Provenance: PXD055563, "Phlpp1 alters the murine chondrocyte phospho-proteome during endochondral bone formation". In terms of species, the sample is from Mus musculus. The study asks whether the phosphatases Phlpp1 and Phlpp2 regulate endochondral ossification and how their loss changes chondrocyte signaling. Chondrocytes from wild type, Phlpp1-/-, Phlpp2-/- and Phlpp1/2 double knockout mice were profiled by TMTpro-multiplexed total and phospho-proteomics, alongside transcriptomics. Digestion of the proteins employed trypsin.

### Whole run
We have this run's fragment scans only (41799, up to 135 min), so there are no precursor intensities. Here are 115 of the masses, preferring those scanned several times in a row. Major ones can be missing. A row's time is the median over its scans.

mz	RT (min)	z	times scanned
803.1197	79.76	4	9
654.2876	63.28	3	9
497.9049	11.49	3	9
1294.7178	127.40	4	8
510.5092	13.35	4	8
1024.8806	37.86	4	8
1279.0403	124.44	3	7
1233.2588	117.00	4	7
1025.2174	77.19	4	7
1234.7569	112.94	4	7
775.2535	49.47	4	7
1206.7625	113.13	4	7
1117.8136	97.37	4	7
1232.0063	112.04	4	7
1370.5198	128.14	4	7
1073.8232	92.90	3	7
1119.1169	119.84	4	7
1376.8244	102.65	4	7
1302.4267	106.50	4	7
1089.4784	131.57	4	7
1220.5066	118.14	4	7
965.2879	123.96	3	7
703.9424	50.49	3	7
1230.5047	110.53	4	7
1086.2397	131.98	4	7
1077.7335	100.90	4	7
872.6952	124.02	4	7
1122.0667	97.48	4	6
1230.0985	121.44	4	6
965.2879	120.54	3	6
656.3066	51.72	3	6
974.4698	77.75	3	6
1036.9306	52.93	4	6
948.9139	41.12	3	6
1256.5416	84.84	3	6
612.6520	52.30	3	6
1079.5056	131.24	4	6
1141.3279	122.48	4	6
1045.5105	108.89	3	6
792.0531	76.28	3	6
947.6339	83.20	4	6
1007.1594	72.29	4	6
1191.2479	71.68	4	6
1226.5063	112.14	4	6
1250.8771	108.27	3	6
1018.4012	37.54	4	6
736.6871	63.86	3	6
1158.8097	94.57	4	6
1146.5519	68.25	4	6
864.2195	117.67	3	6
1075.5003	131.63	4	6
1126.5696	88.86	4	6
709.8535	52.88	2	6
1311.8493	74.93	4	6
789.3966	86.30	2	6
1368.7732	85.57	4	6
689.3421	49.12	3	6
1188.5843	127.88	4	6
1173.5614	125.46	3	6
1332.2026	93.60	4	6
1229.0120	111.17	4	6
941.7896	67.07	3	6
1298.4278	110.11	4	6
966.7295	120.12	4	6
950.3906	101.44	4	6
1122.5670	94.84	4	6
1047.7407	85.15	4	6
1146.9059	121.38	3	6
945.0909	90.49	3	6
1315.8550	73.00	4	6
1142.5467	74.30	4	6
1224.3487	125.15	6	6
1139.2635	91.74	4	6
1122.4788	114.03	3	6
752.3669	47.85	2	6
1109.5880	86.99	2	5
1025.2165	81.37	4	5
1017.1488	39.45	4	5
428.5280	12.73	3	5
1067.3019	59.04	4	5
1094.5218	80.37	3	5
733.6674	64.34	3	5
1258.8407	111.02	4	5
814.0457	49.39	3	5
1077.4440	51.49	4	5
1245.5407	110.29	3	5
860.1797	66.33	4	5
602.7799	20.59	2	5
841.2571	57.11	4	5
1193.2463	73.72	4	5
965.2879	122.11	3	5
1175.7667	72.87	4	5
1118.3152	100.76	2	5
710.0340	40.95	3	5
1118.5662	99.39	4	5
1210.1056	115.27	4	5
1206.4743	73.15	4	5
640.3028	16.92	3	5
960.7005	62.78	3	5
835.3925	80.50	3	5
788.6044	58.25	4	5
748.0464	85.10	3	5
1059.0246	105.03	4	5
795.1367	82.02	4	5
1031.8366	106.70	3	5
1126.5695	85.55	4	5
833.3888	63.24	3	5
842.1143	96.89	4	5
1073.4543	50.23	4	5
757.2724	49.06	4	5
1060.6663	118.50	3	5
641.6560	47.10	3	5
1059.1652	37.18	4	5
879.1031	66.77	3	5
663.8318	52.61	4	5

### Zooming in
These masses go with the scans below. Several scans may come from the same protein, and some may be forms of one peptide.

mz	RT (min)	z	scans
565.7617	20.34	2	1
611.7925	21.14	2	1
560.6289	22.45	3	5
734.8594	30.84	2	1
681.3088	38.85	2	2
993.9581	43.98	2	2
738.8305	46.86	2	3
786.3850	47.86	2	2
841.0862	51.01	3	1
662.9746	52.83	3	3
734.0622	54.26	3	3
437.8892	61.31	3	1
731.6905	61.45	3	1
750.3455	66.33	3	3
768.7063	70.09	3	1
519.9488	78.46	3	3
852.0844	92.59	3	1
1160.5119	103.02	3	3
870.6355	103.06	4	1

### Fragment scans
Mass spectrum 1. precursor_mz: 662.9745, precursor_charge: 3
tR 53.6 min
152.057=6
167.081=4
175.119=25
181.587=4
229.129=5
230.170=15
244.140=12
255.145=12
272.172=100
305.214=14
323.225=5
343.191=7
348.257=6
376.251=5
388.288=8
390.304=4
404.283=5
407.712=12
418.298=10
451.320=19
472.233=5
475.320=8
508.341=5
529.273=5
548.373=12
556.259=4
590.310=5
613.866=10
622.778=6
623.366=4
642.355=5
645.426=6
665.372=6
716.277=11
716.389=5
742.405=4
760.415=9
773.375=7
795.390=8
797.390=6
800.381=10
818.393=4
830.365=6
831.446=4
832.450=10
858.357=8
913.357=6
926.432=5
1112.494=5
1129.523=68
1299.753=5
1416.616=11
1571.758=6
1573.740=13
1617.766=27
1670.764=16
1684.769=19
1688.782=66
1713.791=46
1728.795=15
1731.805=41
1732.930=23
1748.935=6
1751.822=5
Possible identities:
1. [+304.2071]-LGTS[+79.9663]DGEEERQEPR (0.70)
2. [+304.2071]-LGT[+79.9663]SDGEEERQEPR (0.30)
Source protein: tRNA methyltransferase 10 homolog A (Trmt10a, A0A0R4J205)
Fragment annotation (top candidate):
ion	m/z
y1	175.119
y2-NH3	255.145
y2	272.172
whole tag	305.214
y5^2+	343.191
a1	390.304
y6^2+	407.712
b1	418.298
y7^2+	472.233
b2	475.320
y4	529.273
a3	548.373
y9-H2O^2+	556.259
y10^2+	622.778
b5-H3PO4	760.415
y6-NH3	797.390
y7-NH3	926.432
y9-NH3	1112.494
y9	1129.523
b12-H3PO4	1617.766

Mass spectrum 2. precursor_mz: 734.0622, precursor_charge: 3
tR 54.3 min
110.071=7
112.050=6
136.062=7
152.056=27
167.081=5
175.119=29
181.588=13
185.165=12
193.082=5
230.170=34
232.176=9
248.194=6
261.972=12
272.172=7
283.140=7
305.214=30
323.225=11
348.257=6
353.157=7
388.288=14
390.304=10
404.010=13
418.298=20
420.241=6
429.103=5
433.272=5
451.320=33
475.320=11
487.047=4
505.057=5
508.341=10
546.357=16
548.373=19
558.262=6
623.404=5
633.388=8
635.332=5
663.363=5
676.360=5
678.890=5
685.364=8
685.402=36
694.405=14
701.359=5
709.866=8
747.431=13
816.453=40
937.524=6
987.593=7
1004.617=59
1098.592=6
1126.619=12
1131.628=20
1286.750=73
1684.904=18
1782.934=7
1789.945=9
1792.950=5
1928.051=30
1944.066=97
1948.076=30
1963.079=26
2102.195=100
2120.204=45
Possible identities:
1. [+304.2071]-LGASNS[+79.9663]PGQPNSVK[+304.2071]R (0.99)
Source protein: RNA-binding protein 25 (Rbm25, B2RY56)
Fragment annotation:
ion	m/z
y1	175.119
internal PGQ	283.140
whole tag	305.214
a1	390.304
b1	418.298
b2	475.320
b3	546.357
b4	633.388
b5	747.431
b6-H3PO4	816.453
y6-NH3	987.593
y6	1004.617
b9-H3PO4	1098.592
y9	1286.750
y14-H3PO4	1684.904

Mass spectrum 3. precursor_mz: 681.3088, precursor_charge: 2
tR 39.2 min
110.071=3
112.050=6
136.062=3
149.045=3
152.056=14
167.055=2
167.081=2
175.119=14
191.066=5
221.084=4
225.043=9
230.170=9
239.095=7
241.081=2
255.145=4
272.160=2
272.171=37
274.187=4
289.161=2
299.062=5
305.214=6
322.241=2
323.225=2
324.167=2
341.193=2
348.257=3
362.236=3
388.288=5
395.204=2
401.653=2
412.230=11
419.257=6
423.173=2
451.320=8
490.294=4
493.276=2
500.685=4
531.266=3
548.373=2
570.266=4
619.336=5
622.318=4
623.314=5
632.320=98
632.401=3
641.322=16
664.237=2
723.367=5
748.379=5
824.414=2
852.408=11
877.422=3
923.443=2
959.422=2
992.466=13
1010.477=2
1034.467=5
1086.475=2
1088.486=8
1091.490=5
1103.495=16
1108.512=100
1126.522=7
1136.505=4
Possible identities:
1. [+304.2071]-GMETEAS[+79.9663]PR (0.99)
Source protein: Rho guanine nucleotide exchange factor TIAM1 (Tiam1, Q60610)
Fragment annotation:
ion	m/z
y1	175.119
y2-NH3	255.145
y2	272.171
whole tag	305.214
y3-H3PO4	341.193
b1	362.236
y4-H3PO4	412.230
b2	493.276
b3	622.318
prec-H3PO4^2+	632.320
b4	723.367
a5	824.414
b5	852.408
b6	923.443
b7-H3PO4	992.466

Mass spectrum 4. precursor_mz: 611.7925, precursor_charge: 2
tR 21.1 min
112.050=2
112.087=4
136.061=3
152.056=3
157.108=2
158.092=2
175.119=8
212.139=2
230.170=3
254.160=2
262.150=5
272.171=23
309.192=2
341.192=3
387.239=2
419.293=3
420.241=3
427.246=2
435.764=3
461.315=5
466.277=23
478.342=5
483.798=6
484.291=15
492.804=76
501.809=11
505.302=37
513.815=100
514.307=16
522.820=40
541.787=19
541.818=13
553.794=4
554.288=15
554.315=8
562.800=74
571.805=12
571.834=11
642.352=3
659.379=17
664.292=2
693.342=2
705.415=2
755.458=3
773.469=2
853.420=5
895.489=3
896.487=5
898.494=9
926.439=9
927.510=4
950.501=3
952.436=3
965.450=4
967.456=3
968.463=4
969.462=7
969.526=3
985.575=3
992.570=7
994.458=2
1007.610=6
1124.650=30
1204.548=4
Possible identities: no confident match

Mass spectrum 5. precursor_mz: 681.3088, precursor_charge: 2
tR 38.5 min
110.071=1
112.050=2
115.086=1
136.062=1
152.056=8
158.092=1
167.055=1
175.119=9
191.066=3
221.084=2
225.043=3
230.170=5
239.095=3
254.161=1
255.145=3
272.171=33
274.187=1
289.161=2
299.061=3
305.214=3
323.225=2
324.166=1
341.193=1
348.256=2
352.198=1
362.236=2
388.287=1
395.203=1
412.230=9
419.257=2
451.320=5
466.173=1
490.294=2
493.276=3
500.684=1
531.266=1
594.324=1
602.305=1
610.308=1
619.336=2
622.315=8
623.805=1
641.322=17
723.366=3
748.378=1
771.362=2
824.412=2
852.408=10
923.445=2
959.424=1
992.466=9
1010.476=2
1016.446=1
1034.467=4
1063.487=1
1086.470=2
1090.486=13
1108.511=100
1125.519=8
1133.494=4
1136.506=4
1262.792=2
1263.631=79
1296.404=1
Same precursor as scan 3. Recurring here: that scan's b1, b2, b3, b4, b5, b6, y1 and y2.
Possible identities:
1. [+304.2071]-GMETEAS[+79.9663]PR (0.99)
Source protein: Rho guanine nucleotide exchange factor TIAM1 (Tiam1, Q60610)
Fragment annotation:
ion	m/z
y1-NH3	158.092
y1	175.119
y2-H2O	254.161
y2-NH3	255.145
y2	272.171
whole tag	305.214
y3-H3PO4	341.193
b1	362.236
y4-H3PO4	412.230
b2	493.276
a3	594.324
b3	622.315
b4	723.366
y7-H3PO4	771.362
a5	824.412
b5	852.408
b6	923.445
b7-H3PO4	992.466

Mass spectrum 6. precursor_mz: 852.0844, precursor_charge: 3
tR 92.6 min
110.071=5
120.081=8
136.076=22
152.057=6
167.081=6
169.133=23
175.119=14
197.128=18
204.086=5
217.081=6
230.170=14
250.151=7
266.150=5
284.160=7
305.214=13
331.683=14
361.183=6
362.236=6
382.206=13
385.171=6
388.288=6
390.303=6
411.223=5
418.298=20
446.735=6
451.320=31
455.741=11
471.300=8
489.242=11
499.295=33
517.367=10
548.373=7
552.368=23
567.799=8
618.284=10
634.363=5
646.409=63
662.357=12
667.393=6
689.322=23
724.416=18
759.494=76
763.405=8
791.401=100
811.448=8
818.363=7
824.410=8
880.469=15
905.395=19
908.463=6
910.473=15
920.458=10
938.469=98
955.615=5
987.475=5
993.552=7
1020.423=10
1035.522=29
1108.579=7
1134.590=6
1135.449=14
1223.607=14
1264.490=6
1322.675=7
Possible identities:
1. [+304.2071]-GHYEFPVVDDLS[+79.9663]SGDTK[+304.2071] (0.90)
2. [+304.2071]-GHYEFPVVDDLSS[+79.9663]GDTK[+304.2071] (0.05)
Source protein: UPF0606 protein KIAA1549 (Kiaa1549, Q68FD9)
Fragment annotation (top candidate):
ion	m/z
Imm-H	110.071
Imm-F	120.081
Imm-Y	136.076
internal PV-CO	169.133
internal PV	197.128
internal DT	217.081
b2^2+	250.151
whole tag	305.214
b3^2+	331.683
b1	362.236
internal PVVD	411.223
y1	451.320
a2	471.300
b2	499.295
y2	552.368
b7^2+	567.799
a3	634.363
b3	662.357
y3	667.393
y4	724.416
a4	763.405
b4	791.401
y5	811.448
y6-H3PO4	880.469
a5	910.473
b5-H2O	920.458
b5	938.469
y7-H3PO4	993.552
b6	1035.522
y8-H3PO4	1108.579
b7	1134.590
y9-H3PO4	1223.607
y10-H3PO4	1322.675

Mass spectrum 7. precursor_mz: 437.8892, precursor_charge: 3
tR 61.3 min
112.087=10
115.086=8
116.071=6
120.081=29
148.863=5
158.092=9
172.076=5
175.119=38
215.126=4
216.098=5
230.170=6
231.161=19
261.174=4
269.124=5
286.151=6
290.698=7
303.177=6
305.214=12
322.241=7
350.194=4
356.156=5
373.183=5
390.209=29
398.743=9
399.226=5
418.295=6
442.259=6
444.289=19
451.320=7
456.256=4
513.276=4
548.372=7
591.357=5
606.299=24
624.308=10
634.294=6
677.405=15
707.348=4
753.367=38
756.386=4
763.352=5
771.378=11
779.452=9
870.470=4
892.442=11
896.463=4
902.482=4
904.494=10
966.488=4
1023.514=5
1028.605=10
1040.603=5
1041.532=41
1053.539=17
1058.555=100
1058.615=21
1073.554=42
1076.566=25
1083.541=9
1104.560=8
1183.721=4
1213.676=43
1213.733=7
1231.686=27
Possible identities:
1. [+304.2071]-RFS[+79.9663]FSQR (0.99)
Source protein: Unconventional myosin-XVIIIa (Myo18a, Q9JMH9)
Fragment annotation:
ion	m/z
Imm-R-NH3	112.087
Imm-F	120.081
y1-NH3	158.092
y1	175.119
b1^2+	231.161
y2-NH3	286.151
y2	303.177
whole tag	305.214
y3-NH3	373.183
y3	390.209
b5-H3PO4^2+	456.256
b2-NH3	591.357
y5-H3PO4	606.299
b3-H3PO4	677.405
y6-H3PO4	753.367

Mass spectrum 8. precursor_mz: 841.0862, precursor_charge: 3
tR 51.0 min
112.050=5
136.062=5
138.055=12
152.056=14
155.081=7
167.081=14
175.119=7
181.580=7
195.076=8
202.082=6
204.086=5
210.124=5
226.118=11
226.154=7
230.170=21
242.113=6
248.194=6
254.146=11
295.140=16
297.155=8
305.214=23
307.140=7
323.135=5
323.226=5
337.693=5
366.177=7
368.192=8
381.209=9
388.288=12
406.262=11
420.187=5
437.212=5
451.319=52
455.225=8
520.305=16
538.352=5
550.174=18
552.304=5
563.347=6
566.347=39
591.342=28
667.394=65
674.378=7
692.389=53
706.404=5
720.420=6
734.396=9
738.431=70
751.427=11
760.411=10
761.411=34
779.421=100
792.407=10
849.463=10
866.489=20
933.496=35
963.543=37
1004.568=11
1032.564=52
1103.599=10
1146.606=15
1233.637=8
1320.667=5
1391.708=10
Possible identities:
1. [+304.2071]-TNATSPGVNSSAS[+79.9663]PQATDK[+304.2071] (0.98)
Source protein: SLIT-ROBO Rho GTPase-activating protein 2 (Srgap2, Q91Z67)
Fragment annotation:
ion	m/z
internal PG	155.081
internal NS	202.082
internal PQ	226.118
internal SPG	242.113
internal PQA	297.155
whole tag	305.214
internal PGVN	368.192
b1	406.262
y1	451.319
internal PGVNS	455.225
b2	520.305
y8-H3PO4^2+	552.304
a3	563.347
y2	566.347
b3	591.342
y3	667.394
b4-H2O	674.378
b4	692.389
y4-H2O	720.420
y4	738.431
a5	751.427
b5-H2O	761.411
b5	779.421
y5-NH3	849.463
y5	866.489
b7	933.496
y6	963.543
a8	1004.568
b8	1032.564
y8-H3PO4	1103.599
b9	1146.606
b10	1233.637
b11	1320.667
b12	1391.708

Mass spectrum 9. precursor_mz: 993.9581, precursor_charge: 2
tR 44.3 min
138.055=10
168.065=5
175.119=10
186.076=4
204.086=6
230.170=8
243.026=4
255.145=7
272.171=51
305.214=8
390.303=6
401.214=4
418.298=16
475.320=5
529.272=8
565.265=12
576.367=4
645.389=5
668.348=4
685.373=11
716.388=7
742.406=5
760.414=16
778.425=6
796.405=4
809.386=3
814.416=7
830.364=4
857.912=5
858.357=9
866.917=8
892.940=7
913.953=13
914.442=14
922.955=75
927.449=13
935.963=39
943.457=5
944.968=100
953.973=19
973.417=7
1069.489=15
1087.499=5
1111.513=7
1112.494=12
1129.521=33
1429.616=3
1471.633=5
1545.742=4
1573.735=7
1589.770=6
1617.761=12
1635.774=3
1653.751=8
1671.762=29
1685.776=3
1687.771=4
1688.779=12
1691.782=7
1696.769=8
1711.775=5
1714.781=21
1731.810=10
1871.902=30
Possible identities:
1. [+304.2071]-LGTS[+79.9663]DGEEERQEPR (0.98)
Source protein: tRNA methyltransferase 10 homolog A (Trmt10a, A0A0R4J205)
Fragment annotation:
ion	m/z
y1	175.119
y2-NH3	255.145
y2	272.171
whole tag	305.214
a1	390.303
y3	401.214
b1	418.298
b2	475.320
y4	529.272
y9^2+	565.265
b3	576.367
b4-H3PO4	645.389
y5-NH3	668.348
y5	685.373
b5-H3PO4	760.414
y6-H2O	796.405
b12-H3PO4^2+	809.386
y6	814.416
b13-H3PO4^2+	857.912
y7	943.457
prec-H3PO4^2+	944.968
y9-H2O	1111.513
y9-NH3	1112.494
y9	1129.521
y13-H3PO4	1471.633
b12-H3PO4	1617.761

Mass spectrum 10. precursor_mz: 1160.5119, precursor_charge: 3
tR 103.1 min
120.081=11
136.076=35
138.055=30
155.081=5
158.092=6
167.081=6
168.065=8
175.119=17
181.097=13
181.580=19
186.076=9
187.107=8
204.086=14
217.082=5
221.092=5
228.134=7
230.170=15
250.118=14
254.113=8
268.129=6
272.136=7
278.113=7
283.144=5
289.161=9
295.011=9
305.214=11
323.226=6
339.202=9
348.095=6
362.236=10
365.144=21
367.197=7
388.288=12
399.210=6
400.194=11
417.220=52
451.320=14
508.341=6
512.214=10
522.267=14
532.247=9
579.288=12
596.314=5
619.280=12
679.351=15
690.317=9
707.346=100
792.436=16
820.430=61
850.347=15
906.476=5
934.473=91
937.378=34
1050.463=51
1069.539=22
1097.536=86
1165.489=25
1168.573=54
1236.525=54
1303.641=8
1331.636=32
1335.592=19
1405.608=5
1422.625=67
Possible identities:
1. [+304.2071]-GC[+57.0215]GQINYAYFDS[+79.9663]PTVSVADLSC[+57.0215]ASDQNR (0.95)
Source protein: ERBB receptor feedback inhibitor 1 (Errfi1, Q99JZ7)
Fragment annotation:
ion	m/z
Imm-F	120.081
Imm-Y	136.076
y1-NH3	158.092
y1	175.119
internal VS	187.107
internal IN	228.134
internal NY-CO	250.118
y2-NH3	272.136
internal NY	278.113
y2	289.161
whole tag	305.214
b1	362.236
y3-H2O	399.210
y3-NH3	400.194
y3	417.220
internal NYAY	512.214
b2	522.267
y4	532.247
b3	579.288
y5	619.280
a4	679.351
y6	690.317
b4	707.346
a5	792.436
b5	820.430
y7	850.347
a6	906.476
b6	934.473
y8	937.378
y9	1050.463
a7	1069.539
b7	1097.536
y10	1165.489
b8	1168.573
y11	1236.525
a9	1303.641
b9	1331.636
y12	1335.592
y13-NH3	1405.608
y13	1422.625

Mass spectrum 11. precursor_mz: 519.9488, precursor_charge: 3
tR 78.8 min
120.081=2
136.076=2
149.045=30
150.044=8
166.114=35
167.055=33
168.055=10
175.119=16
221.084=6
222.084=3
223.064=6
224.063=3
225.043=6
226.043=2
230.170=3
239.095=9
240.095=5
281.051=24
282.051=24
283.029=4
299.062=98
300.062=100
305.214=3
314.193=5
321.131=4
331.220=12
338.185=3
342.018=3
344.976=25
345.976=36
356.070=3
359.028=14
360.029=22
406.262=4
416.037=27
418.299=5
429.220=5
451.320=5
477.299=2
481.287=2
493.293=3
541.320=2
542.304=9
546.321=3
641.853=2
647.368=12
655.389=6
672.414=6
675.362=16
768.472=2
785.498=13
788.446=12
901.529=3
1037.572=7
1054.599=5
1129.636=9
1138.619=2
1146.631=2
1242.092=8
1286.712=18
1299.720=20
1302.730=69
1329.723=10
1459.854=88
Possible identities:
1. [+304.2071]-TAS[+79.9663]ELLLDRR (0.99)
Source protein: Piezo-type mechanosensitive ion channel component 1 (Piezo1, E2JF22)
Fragment annotation:
ion	m/z
y2^2+	166.114
y1	175.119
whole tag	305.214
y2-NH3	314.193
y2	331.220
b1	406.262
y3-NH3	429.220
b2	477.299
y4-H2O	541.320
y4-NH3	542.304
b3-H3PO4	546.321
y5-NH3	655.389
y5	672.414
b4-H3PO4	675.362
y6-NH3	768.472
y6	785.498
b5-H3PO4	788.446
b6-H3PO4	901.529
y9-H3PO4	1054.599
b8-H3PO4	1129.636

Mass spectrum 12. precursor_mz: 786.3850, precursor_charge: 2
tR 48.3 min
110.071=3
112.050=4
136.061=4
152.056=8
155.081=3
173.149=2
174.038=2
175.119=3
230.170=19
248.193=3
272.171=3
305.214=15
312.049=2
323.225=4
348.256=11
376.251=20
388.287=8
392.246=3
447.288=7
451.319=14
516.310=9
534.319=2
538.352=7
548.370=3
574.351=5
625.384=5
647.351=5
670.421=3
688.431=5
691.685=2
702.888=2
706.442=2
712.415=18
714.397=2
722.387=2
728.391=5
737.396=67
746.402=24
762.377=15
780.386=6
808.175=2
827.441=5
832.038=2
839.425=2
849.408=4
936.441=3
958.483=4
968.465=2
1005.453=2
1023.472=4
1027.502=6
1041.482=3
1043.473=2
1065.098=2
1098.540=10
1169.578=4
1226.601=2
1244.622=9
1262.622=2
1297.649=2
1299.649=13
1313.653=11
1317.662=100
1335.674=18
Possible identities:
1. [+304.2071]-AAS[+79.9663]MDSSSK[+304.2071] (0.99)
Source protein: Forkhead box protein O4 (Foxo4, Q9WVH3)
Fragment annotation:
ion	m/z
whole tag	305.214
a1	348.256
b1	376.251
b2	447.288
y1	451.319
b3-H3PO4	516.310
y2	538.352
y3	625.384
b4-H3PO4	647.351
y4	712.415
prec-H3PO4^2+	737.396
b5-H3PO4	762.377
y5	827.441
b6-H3PO4	849.408
b7-H3PO4	936.441
y6	958.483
b8-H3PO4	1023.472
y7-H3PO4	1027.502
y8-H3PO4	1098.540

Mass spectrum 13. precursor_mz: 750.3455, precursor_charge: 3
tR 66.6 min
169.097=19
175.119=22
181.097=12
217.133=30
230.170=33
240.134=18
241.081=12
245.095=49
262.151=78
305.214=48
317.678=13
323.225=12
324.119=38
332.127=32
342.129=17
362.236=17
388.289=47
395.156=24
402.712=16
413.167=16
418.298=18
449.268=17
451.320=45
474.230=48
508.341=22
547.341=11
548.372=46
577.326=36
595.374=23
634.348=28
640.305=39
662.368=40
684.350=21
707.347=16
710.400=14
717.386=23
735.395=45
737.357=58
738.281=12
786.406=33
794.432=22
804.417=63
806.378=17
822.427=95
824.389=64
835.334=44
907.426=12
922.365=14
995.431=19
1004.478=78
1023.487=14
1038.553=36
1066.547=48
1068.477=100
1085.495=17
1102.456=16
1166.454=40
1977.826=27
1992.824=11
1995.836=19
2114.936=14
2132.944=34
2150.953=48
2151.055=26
Possible identities:
1. [+304.2071]-MTPGMVS[+79.9663]ENNSS[+79.9663]VK[+304.2071] (0.55)
2. [+304.2071]-MTPGMVSENNS[+79.9663]S[+79.9663]VK[+304.2071] (0.25)
3. [+304.2071]-MTPGMVS[+79.9663]ENNS[+79.9663]SVK[+304.2071] (0.05)
Source protein: Olfactory receptor MOR162-1 (Or8b57, Q8VG90)
Fragment annotation (top candidate):
ion	m/z
whole tag	305.214
y4^2+	402.712
y1	451.320
b3	634.348
y3	717.386
y4-H2O	786.406
y4	804.417

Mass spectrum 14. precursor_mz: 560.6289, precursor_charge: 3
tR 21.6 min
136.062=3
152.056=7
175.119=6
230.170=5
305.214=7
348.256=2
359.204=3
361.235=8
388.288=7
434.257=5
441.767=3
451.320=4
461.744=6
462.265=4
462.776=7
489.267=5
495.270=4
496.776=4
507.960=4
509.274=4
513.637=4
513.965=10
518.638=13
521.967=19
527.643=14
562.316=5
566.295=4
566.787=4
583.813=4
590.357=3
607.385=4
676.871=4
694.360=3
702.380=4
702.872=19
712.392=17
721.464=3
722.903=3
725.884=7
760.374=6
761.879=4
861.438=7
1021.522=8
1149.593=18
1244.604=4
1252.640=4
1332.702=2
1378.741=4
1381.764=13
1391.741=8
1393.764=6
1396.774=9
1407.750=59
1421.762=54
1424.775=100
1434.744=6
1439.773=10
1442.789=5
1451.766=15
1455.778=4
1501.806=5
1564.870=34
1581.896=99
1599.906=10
Possible identities:
1. [+304.2071]-ERS[+79.9663]SDRNK[+304.2071] (0.85)
2. [+304.2071]-ERSS[+79.9663]DRNK[+304.2071] (0.05)
Source protein: RNA-binding protein 25 (Rbm25, B2RY56)
Fragment annotation (top candidate):
ion	m/z
whole tag	305.214
y3^2+	361.235
b1	434.257
y1	451.320
y5^2+	462.265
y6-H3PO4^2+	496.776
b6-H3PO4^2+	509.274
b7-H3PO4^2+	566.295
b2	590.357
y3	721.464
b5-H3PO4	861.438

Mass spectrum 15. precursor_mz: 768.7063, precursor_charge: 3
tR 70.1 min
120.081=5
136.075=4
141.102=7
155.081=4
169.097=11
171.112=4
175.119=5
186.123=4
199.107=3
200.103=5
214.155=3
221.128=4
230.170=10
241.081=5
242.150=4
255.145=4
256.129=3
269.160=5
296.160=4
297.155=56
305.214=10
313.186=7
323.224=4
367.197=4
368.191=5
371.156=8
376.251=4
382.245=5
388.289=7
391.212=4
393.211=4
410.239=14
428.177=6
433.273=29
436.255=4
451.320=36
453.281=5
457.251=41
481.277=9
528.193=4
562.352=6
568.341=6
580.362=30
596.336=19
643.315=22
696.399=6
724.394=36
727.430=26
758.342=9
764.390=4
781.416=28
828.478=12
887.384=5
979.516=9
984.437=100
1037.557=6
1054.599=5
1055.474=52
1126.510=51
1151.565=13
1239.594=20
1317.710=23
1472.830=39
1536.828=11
Possible identities:
1. [+304.2071]-QYQGPTGDSS[+79.9663]ATFEK[+304.2071] (0.55)
2. [+304.2071]-QYQGPTGDS[+79.9663]SATFEK[+304.2071] (0.40)
Source protein: Neutral amino acid transporter B(0) (Slc1a5, P51912)
Fragment annotation (top candidate):
ion	m/z
Imm-F	120.081
Imm-Y	136.075
internal GPT	256.129
whole tag	305.214
internal PTGD	371.156
b1	433.273
y1	451.320
y2-H2O	562.352
a2	568.341
y2	580.362
b2	596.336
a3	696.399
b3	724.394
y3	727.430
b4-NH3	764.390
b4	781.416
y4	828.478
b6	979.516
b8	1151.565

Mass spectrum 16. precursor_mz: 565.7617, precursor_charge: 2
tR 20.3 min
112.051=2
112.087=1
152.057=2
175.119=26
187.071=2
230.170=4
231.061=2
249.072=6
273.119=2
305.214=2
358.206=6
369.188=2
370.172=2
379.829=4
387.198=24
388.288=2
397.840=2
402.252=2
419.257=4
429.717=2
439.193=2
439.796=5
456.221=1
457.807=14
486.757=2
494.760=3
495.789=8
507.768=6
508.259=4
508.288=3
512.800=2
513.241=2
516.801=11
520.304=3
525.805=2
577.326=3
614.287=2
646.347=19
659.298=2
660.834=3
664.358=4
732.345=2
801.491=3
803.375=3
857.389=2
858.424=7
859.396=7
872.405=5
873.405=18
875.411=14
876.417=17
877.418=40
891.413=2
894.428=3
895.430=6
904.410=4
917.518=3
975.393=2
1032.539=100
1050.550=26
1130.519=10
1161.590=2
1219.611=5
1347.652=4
Possible identities:
1. [+304.2071]-NTGS[+79.9663]PDR (0.99)
Source protein: Tyrosine-protein kinase BAZ1B (Baz1b, Q9Z277)
Fragment annotation:
ion	m/z
Imm-R-NH3	112.087
y1	175.119
y2-NH3	273.119
whole tag	305.214
y3-H2O	369.188
y3-NH3	370.172
y3	387.198
b1	419.257
y4-H3PO4	456.221
y5-H3PO4	513.241
b2	520.304
b3	577.326
y6-H3PO4	614.287
b4-H3PO4	646.347
b6-H3PO4	858.424
prec	1130.519

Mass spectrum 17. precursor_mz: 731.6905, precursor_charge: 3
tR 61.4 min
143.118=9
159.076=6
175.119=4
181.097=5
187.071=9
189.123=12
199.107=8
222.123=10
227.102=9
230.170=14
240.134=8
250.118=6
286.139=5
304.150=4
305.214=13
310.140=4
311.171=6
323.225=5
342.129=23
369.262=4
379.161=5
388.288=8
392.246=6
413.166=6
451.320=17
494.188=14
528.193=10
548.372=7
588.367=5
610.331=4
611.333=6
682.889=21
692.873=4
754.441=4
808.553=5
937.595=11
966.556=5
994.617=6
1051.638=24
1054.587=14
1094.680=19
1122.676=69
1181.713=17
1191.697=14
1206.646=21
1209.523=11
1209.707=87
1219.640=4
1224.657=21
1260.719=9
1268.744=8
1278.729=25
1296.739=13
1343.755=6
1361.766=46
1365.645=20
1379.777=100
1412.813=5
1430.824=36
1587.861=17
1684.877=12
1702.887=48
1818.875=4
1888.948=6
Possible identities:
1. [+304.2071]-K[+304.2071]AEGGASST[+79.9663]PEDADGI (0.95)
Source protein: Ring finger protein 113A2 (Rnf113a2, Q14B01)
Fragment annotation:
ion	m/z
y2	189.123
y3-H2O	286.139
y3	304.150
whole tag	305.214
internal PED	342.129
b1^2+	369.262
internal PEDA	413.166
internal PEDAD	528.193
b2	808.553
b3	937.595
b4	994.617
b5	1051.638
a6	1094.680
b6	1122.676
a7	1181.713
b7-H2O	1191.697
b7	1209.707
a8	1268.744
b8-H2O	1278.729
b8	1296.739
b9-H3PO4	1379.777
b12	1818.875

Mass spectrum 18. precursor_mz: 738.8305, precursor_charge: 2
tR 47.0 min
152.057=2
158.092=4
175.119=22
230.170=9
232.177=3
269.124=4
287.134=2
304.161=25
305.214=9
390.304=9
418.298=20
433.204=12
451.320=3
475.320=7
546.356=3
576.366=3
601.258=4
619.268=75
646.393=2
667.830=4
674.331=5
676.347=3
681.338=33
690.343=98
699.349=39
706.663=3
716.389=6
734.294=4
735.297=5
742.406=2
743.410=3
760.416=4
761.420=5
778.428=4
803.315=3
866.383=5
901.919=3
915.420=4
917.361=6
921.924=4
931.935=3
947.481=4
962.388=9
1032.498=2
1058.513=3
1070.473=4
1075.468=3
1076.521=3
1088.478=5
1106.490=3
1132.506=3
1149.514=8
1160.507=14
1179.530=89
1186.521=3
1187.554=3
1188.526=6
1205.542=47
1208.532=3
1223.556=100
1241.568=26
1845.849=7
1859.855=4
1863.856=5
Against scan 9, the neutral mass is about 510.26 Da lighter. Shared peaks include scan 9's b1, b2, b3 and y1. Shifted by that mass: scan 9's y6 to 304.161 (y2 here), y7 to 433.204 (y3 here), y9 to 619.268 (y5 here).
Possible identities:
1. [+304.2071]-LGTS[+79.9663]DGEEER (0.98)
Source protein: tRNA methyltransferase 10 homolog A (Trmt10a, A0A0R4J205)
Fragment annotation:
ion	m/z
y1-NH3	158.092
y1	175.119
y2-NH3	287.134
y2	304.161
whole tag	305.214
a1	390.304
b1	418.298
y3	433.204
b2	475.320
b3	576.366
y5-H2O	601.258
y5	619.268
y6	734.294
b5-H3PO4	760.416
y7-H3PO4	803.315
b6	915.420

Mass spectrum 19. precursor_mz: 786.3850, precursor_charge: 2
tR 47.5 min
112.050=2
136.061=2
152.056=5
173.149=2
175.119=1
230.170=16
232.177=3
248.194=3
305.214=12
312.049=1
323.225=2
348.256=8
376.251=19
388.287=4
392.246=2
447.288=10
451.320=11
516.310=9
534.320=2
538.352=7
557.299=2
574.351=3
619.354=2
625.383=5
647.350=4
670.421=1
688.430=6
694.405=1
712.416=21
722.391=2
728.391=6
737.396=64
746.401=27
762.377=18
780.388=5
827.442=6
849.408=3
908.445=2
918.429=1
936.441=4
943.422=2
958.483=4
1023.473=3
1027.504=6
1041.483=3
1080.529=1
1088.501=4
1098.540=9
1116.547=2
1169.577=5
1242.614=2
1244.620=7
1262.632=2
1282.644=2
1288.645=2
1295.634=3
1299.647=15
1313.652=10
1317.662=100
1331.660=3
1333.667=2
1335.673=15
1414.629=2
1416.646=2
Same precursor as scan 12. Recurring here: that scan's b1, b2, y1, y2, y3, y4, y5 and y6.
Possible identities:
1. [+304.2071]-AAS[+79.9663]MDSSSK[+304.2071] (0.99)
Source protein: Forkhead box protein O4 (Foxo4, Q9WVH3)
Fragment annotation:
ion	m/z
whole tag	305.214
a1	348.256
b1	376.251
b2	447.288
y1	451.320
b3-H3PO4	516.310
y2	538.352
y3	625.383
b4-H3PO4	647.350
y4-H2O	694.405
y4	712.416
prec-H3PO4^2+	737.396
b5-H3PO4	762.377
y5	827.442
b6-H3PO4	849.408
b7-H3PO4	936.441
y6	958.483
b8-H3PO4	1023.473
y7-H3PO4	1027.504
y8-H3PO4	1098.540

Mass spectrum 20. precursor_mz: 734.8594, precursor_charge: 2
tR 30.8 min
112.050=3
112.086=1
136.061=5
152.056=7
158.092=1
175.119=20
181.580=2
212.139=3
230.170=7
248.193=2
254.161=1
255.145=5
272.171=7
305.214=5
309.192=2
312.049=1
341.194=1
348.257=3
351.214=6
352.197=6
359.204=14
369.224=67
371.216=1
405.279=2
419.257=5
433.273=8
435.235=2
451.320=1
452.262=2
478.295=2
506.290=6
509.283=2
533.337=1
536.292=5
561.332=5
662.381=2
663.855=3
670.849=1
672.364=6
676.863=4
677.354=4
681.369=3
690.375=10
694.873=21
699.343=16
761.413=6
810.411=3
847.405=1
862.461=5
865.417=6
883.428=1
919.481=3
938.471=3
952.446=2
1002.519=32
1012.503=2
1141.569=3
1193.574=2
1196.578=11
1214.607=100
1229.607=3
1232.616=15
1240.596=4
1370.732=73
Possible identities:
1. [+304.2071]-QQEATGT[+79.9663]PPR (0.99)
Source protein: Serine/threonine-protein kinase haspin (Haspin, Q9Z0R0)
Fragment annotation:
ion	m/z
Imm-R-NH3	112.086
y1-NH3	158.092
y1	175.119
y2-H2O	254.161
y2-NH3	255.145
y2	272.171
whole tag	305.214
y3-H2O	351.214
y3-NH3	352.197
y3	369.224
a1	405.279
b1	433.273
y4-H3PO4	452.262
y5-H3PO4	509.283
a2	533.337
b2	561.332
a3	662.381
b3-H2O	672.364
y7-H3PO4	681.369
b3	690.375
b4	761.413
y8-H3PO4	810.411
b5	862.461
b6	919.481
y9-H3PO4	938.471
b7-H3PO4	1002.519

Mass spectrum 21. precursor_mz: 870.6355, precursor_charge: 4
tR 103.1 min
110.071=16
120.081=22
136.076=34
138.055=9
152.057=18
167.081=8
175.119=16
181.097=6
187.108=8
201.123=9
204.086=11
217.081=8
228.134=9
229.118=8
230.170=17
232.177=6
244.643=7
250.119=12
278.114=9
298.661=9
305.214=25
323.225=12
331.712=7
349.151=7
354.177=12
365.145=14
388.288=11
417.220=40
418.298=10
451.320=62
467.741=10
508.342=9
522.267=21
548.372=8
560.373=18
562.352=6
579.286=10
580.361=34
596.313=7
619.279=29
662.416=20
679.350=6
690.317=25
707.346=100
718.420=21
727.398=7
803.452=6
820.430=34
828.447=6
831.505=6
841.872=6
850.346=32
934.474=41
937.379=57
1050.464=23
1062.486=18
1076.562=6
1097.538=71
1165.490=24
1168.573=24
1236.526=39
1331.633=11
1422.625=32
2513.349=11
Same neutral mass as scan 10, in a different charge state and at about the same time. Recurring here: scan 10's y5, y6, y7, y8, y9, y10, y11 and y13.
Possible identities:
1. [+304.2071]-GC[+57.0215]GQINYAYFDS[+79.9663]PTVSVADLSC[+57.0215]ASDQNR (0.90)
2. [+304.2071]-GC[+57.0215]GQINYAYFDSPT[+79.9663]VSVADLSC[+57.0215]ASDQNR (0.10)
Source protein: ERBB receptor feedback inhibitor 1 (Errfi1, Q99JZ7)
Fragment annotation (top candidate):
ion	m/z
Imm-F	120.081
Imm-Y	136.076
y1	175.119
internal VS	187.108
internal TV	201.123
internal IN	228.134
internal DL	229.118
internal NY-CO	250.119
internal NY	278.114
whole tag	305.214
internal NYA	349.151
y3	417.220
b2	522.267
b3	579.286
y5	619.279
a4	679.350
y6	690.317
b4	707.346
b5	820.430
y7	850.346
b6	934.474
y8	937.379
y9	1050.464
b7	1097.538
y10	1165.490
b8	1168.573
y11	1236.526
b9	1331.633
y13	1422.625

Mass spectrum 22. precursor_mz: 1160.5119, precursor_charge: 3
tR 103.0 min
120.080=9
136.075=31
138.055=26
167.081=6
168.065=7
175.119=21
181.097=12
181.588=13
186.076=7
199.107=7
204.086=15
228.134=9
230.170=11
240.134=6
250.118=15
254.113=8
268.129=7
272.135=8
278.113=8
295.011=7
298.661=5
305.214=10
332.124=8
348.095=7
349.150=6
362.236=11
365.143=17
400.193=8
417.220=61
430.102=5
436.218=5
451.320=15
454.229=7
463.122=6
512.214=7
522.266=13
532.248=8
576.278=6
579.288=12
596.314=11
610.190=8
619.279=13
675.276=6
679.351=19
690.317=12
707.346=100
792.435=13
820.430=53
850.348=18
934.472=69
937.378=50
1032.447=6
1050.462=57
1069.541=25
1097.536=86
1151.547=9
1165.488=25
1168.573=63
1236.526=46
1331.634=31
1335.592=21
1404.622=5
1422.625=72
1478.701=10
The same precursor as scan 10 and at about the same time. Recurring here: scan 10's y6, y7, y8, y9, y10, y11, y12 and y13.
Possible identities:
1. [+304.2071]-GC[+57.0215]GQINYAYFDS[+79.9663]PTVSVADLSC[+57.0215]ASDQNR (0.90)
2. [+304.2071]-GC[+57.0215]GQINYAYFDSPT[+79.9663]VSVADLSC[+57.0215]ASDQNR (0.05)
Source protein: ERBB receptor feedback inhibitor 1 (Errfi1, Q99JZ7)
Fragment annotation (top candidate):
ion	m/z
Imm-F	120.080
Imm-Y	136.075
y1	175.119
internal PT-H2O	181.097
internal PT	199.107
internal IN	228.134
internal NY-CO	250.118
y2-NH3	272.135
internal NY	278.113
whole tag	305.214
internal NYA	349.150
b1	362.236
y3-NH3	400.193
y3	417.220
internal FDS[+79.9663]	430.102
internal NYAY	512.214
b2	522.266
y4	532.248
b3	579.288
y5	619.279
a4	679.351
y6	690.317
b4	707.346
a5	792.435
b5	820.430
y7	850.348
b6	934.472
y8	937.378
y9-H2O	1032.447
y9	1050.462
a7	1069.541
b7	1097.536
b8-NH3	1151.547
y10	1165.488
b8	1168.573
y11	1236.526
b9	1331.634
y12	1335.592
y13-H2O	1404.622
y13	1422.625
b10	1478.701

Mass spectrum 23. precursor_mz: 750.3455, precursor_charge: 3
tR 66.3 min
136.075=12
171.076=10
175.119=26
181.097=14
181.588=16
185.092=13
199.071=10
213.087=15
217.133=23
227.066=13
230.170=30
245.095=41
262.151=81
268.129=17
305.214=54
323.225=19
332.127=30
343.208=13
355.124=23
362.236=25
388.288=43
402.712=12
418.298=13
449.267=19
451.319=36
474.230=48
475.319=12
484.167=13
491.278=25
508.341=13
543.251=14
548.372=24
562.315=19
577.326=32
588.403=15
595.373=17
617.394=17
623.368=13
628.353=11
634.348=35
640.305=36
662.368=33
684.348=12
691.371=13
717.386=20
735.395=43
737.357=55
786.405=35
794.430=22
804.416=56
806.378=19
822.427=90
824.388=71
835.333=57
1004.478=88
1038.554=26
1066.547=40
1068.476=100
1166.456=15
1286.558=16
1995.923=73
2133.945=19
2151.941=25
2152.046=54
Possible identities:
1. [+304.2071]-MTPGMVS[+79.9663]ENNSS[+79.9663]VK[+304.2071] (0.60)
2. [+304.2071]-MTPGMVSENNS[+79.9663]S[+79.9663]VK[+304.2071] (0.20)
3. [+304.2071]-MTPGMVS[+79.9663]ENNS[+79.9663]SVK[+304.2071] (0.05)
Source protein: Olfactory receptor MOR162-1 (Or8b57, Q8VG90)
Fragment annotation (top candidate):
ion	m/z
whole tag	305.214
y4^2+	402.712
y1	451.319
b3	634.348
b4	691.371
y3	717.386
y4-H2O	786.405
y4	804.416

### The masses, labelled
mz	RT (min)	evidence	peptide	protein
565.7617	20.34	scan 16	[+304.2071]-NTGS[+79.9663]PDR	Baz1b
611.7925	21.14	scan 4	unknown	-
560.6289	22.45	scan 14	[+304.2071]-ERS[+79.9663]SDRNK[+304.2071] (site uncertain)	Rbm25
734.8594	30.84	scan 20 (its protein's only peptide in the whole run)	[+304.2071]-QQEATGT[+79.9663]PPR	Haspin (rests on one peptide)
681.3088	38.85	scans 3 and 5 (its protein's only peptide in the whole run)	[+304.2071]-GMETEAS[+79.9663]PR	Tiam1 (rests on one peptide)
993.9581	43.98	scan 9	[+304.2071]-LGTS[+79.9663]DGEEERQEPR	Trmt10a
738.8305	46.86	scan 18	[+304.2071]-LGTS[+79.9663]DGEEER	Trmt10a
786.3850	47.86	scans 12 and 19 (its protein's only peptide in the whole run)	[+304.2071]-AAS[+79.9663]MDSSSK[+304.2071]	Foxo4 (rests on one peptide)
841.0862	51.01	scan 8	[+304.2071]-TNATSPGVNSSAS[+79.9663]PQATDK[+304.2071]	Srgap2
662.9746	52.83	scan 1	[+304.2071]-LGTS[+79.9663]DGEEERQEPR (site uncertain)	Trmt10a
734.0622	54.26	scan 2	[+304.2071]-LGASNS[+79.9663]PGQPNSVK[+304.2071]R	Rbm25
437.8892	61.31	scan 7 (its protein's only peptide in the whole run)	[+304.2071]-RFS[+79.9663]FSQR	Myo18a (rests on one peptide)
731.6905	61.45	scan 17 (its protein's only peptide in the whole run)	[+304.2071]-K[+304.2071]AEGGASST[+79.9663]PEDADGI	Rnf113a2 (rests on one peptide)
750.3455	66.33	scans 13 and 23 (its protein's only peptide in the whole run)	[+304.2071]-MTPGMVS[+79.9663]ENNSS[+79.9663]VK[+304.2071] (site uncertain)	Or8b57 (rests on one peptide)
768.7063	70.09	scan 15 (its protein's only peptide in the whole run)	[+304.2071]-QYQGPTGDSS[+79.9663]ATFEK[+304.2071] (site uncertain)	Slc1a5 (rests on one peptide)
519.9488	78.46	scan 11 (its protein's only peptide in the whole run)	[+304.2071]-TAS[+79.9663]ELLLDRR	Piezo1 (rests on one peptide)
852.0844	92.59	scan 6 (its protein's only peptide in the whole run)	[+304.2071]-GHYEFPVVDDLS[+79.9663]SGDTK[+304.2071] (site uncertain)	Kiaa1549 (rests on one peptide)
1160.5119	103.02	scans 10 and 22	[+304.2071]-GC[+57.0215]GQINYAYFDS[+79.9663]PTVSVADLSC[+57.0215]ASDQNR	Errfi1
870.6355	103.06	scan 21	[+304.2071]-GC[+57.0215]GQINYAYFDS[+79.9663]PTVSVADLSC[+57.0215]ASDQNR (site uncertain)	Errfi1

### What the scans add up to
- Scans 1, 9 and 18: 2 peptides of tRNA methyltransferase 10 homolog A (Trmt10a, A0A0R4J205). These scans cover residues 19-32 of its 328 residues.
- Scans 2 and 14: 2 peptides of RNA-binding protein 25 (Rbm25, B2RY56). These scans cover residues 369-376 and 667-681 of its 838 residues.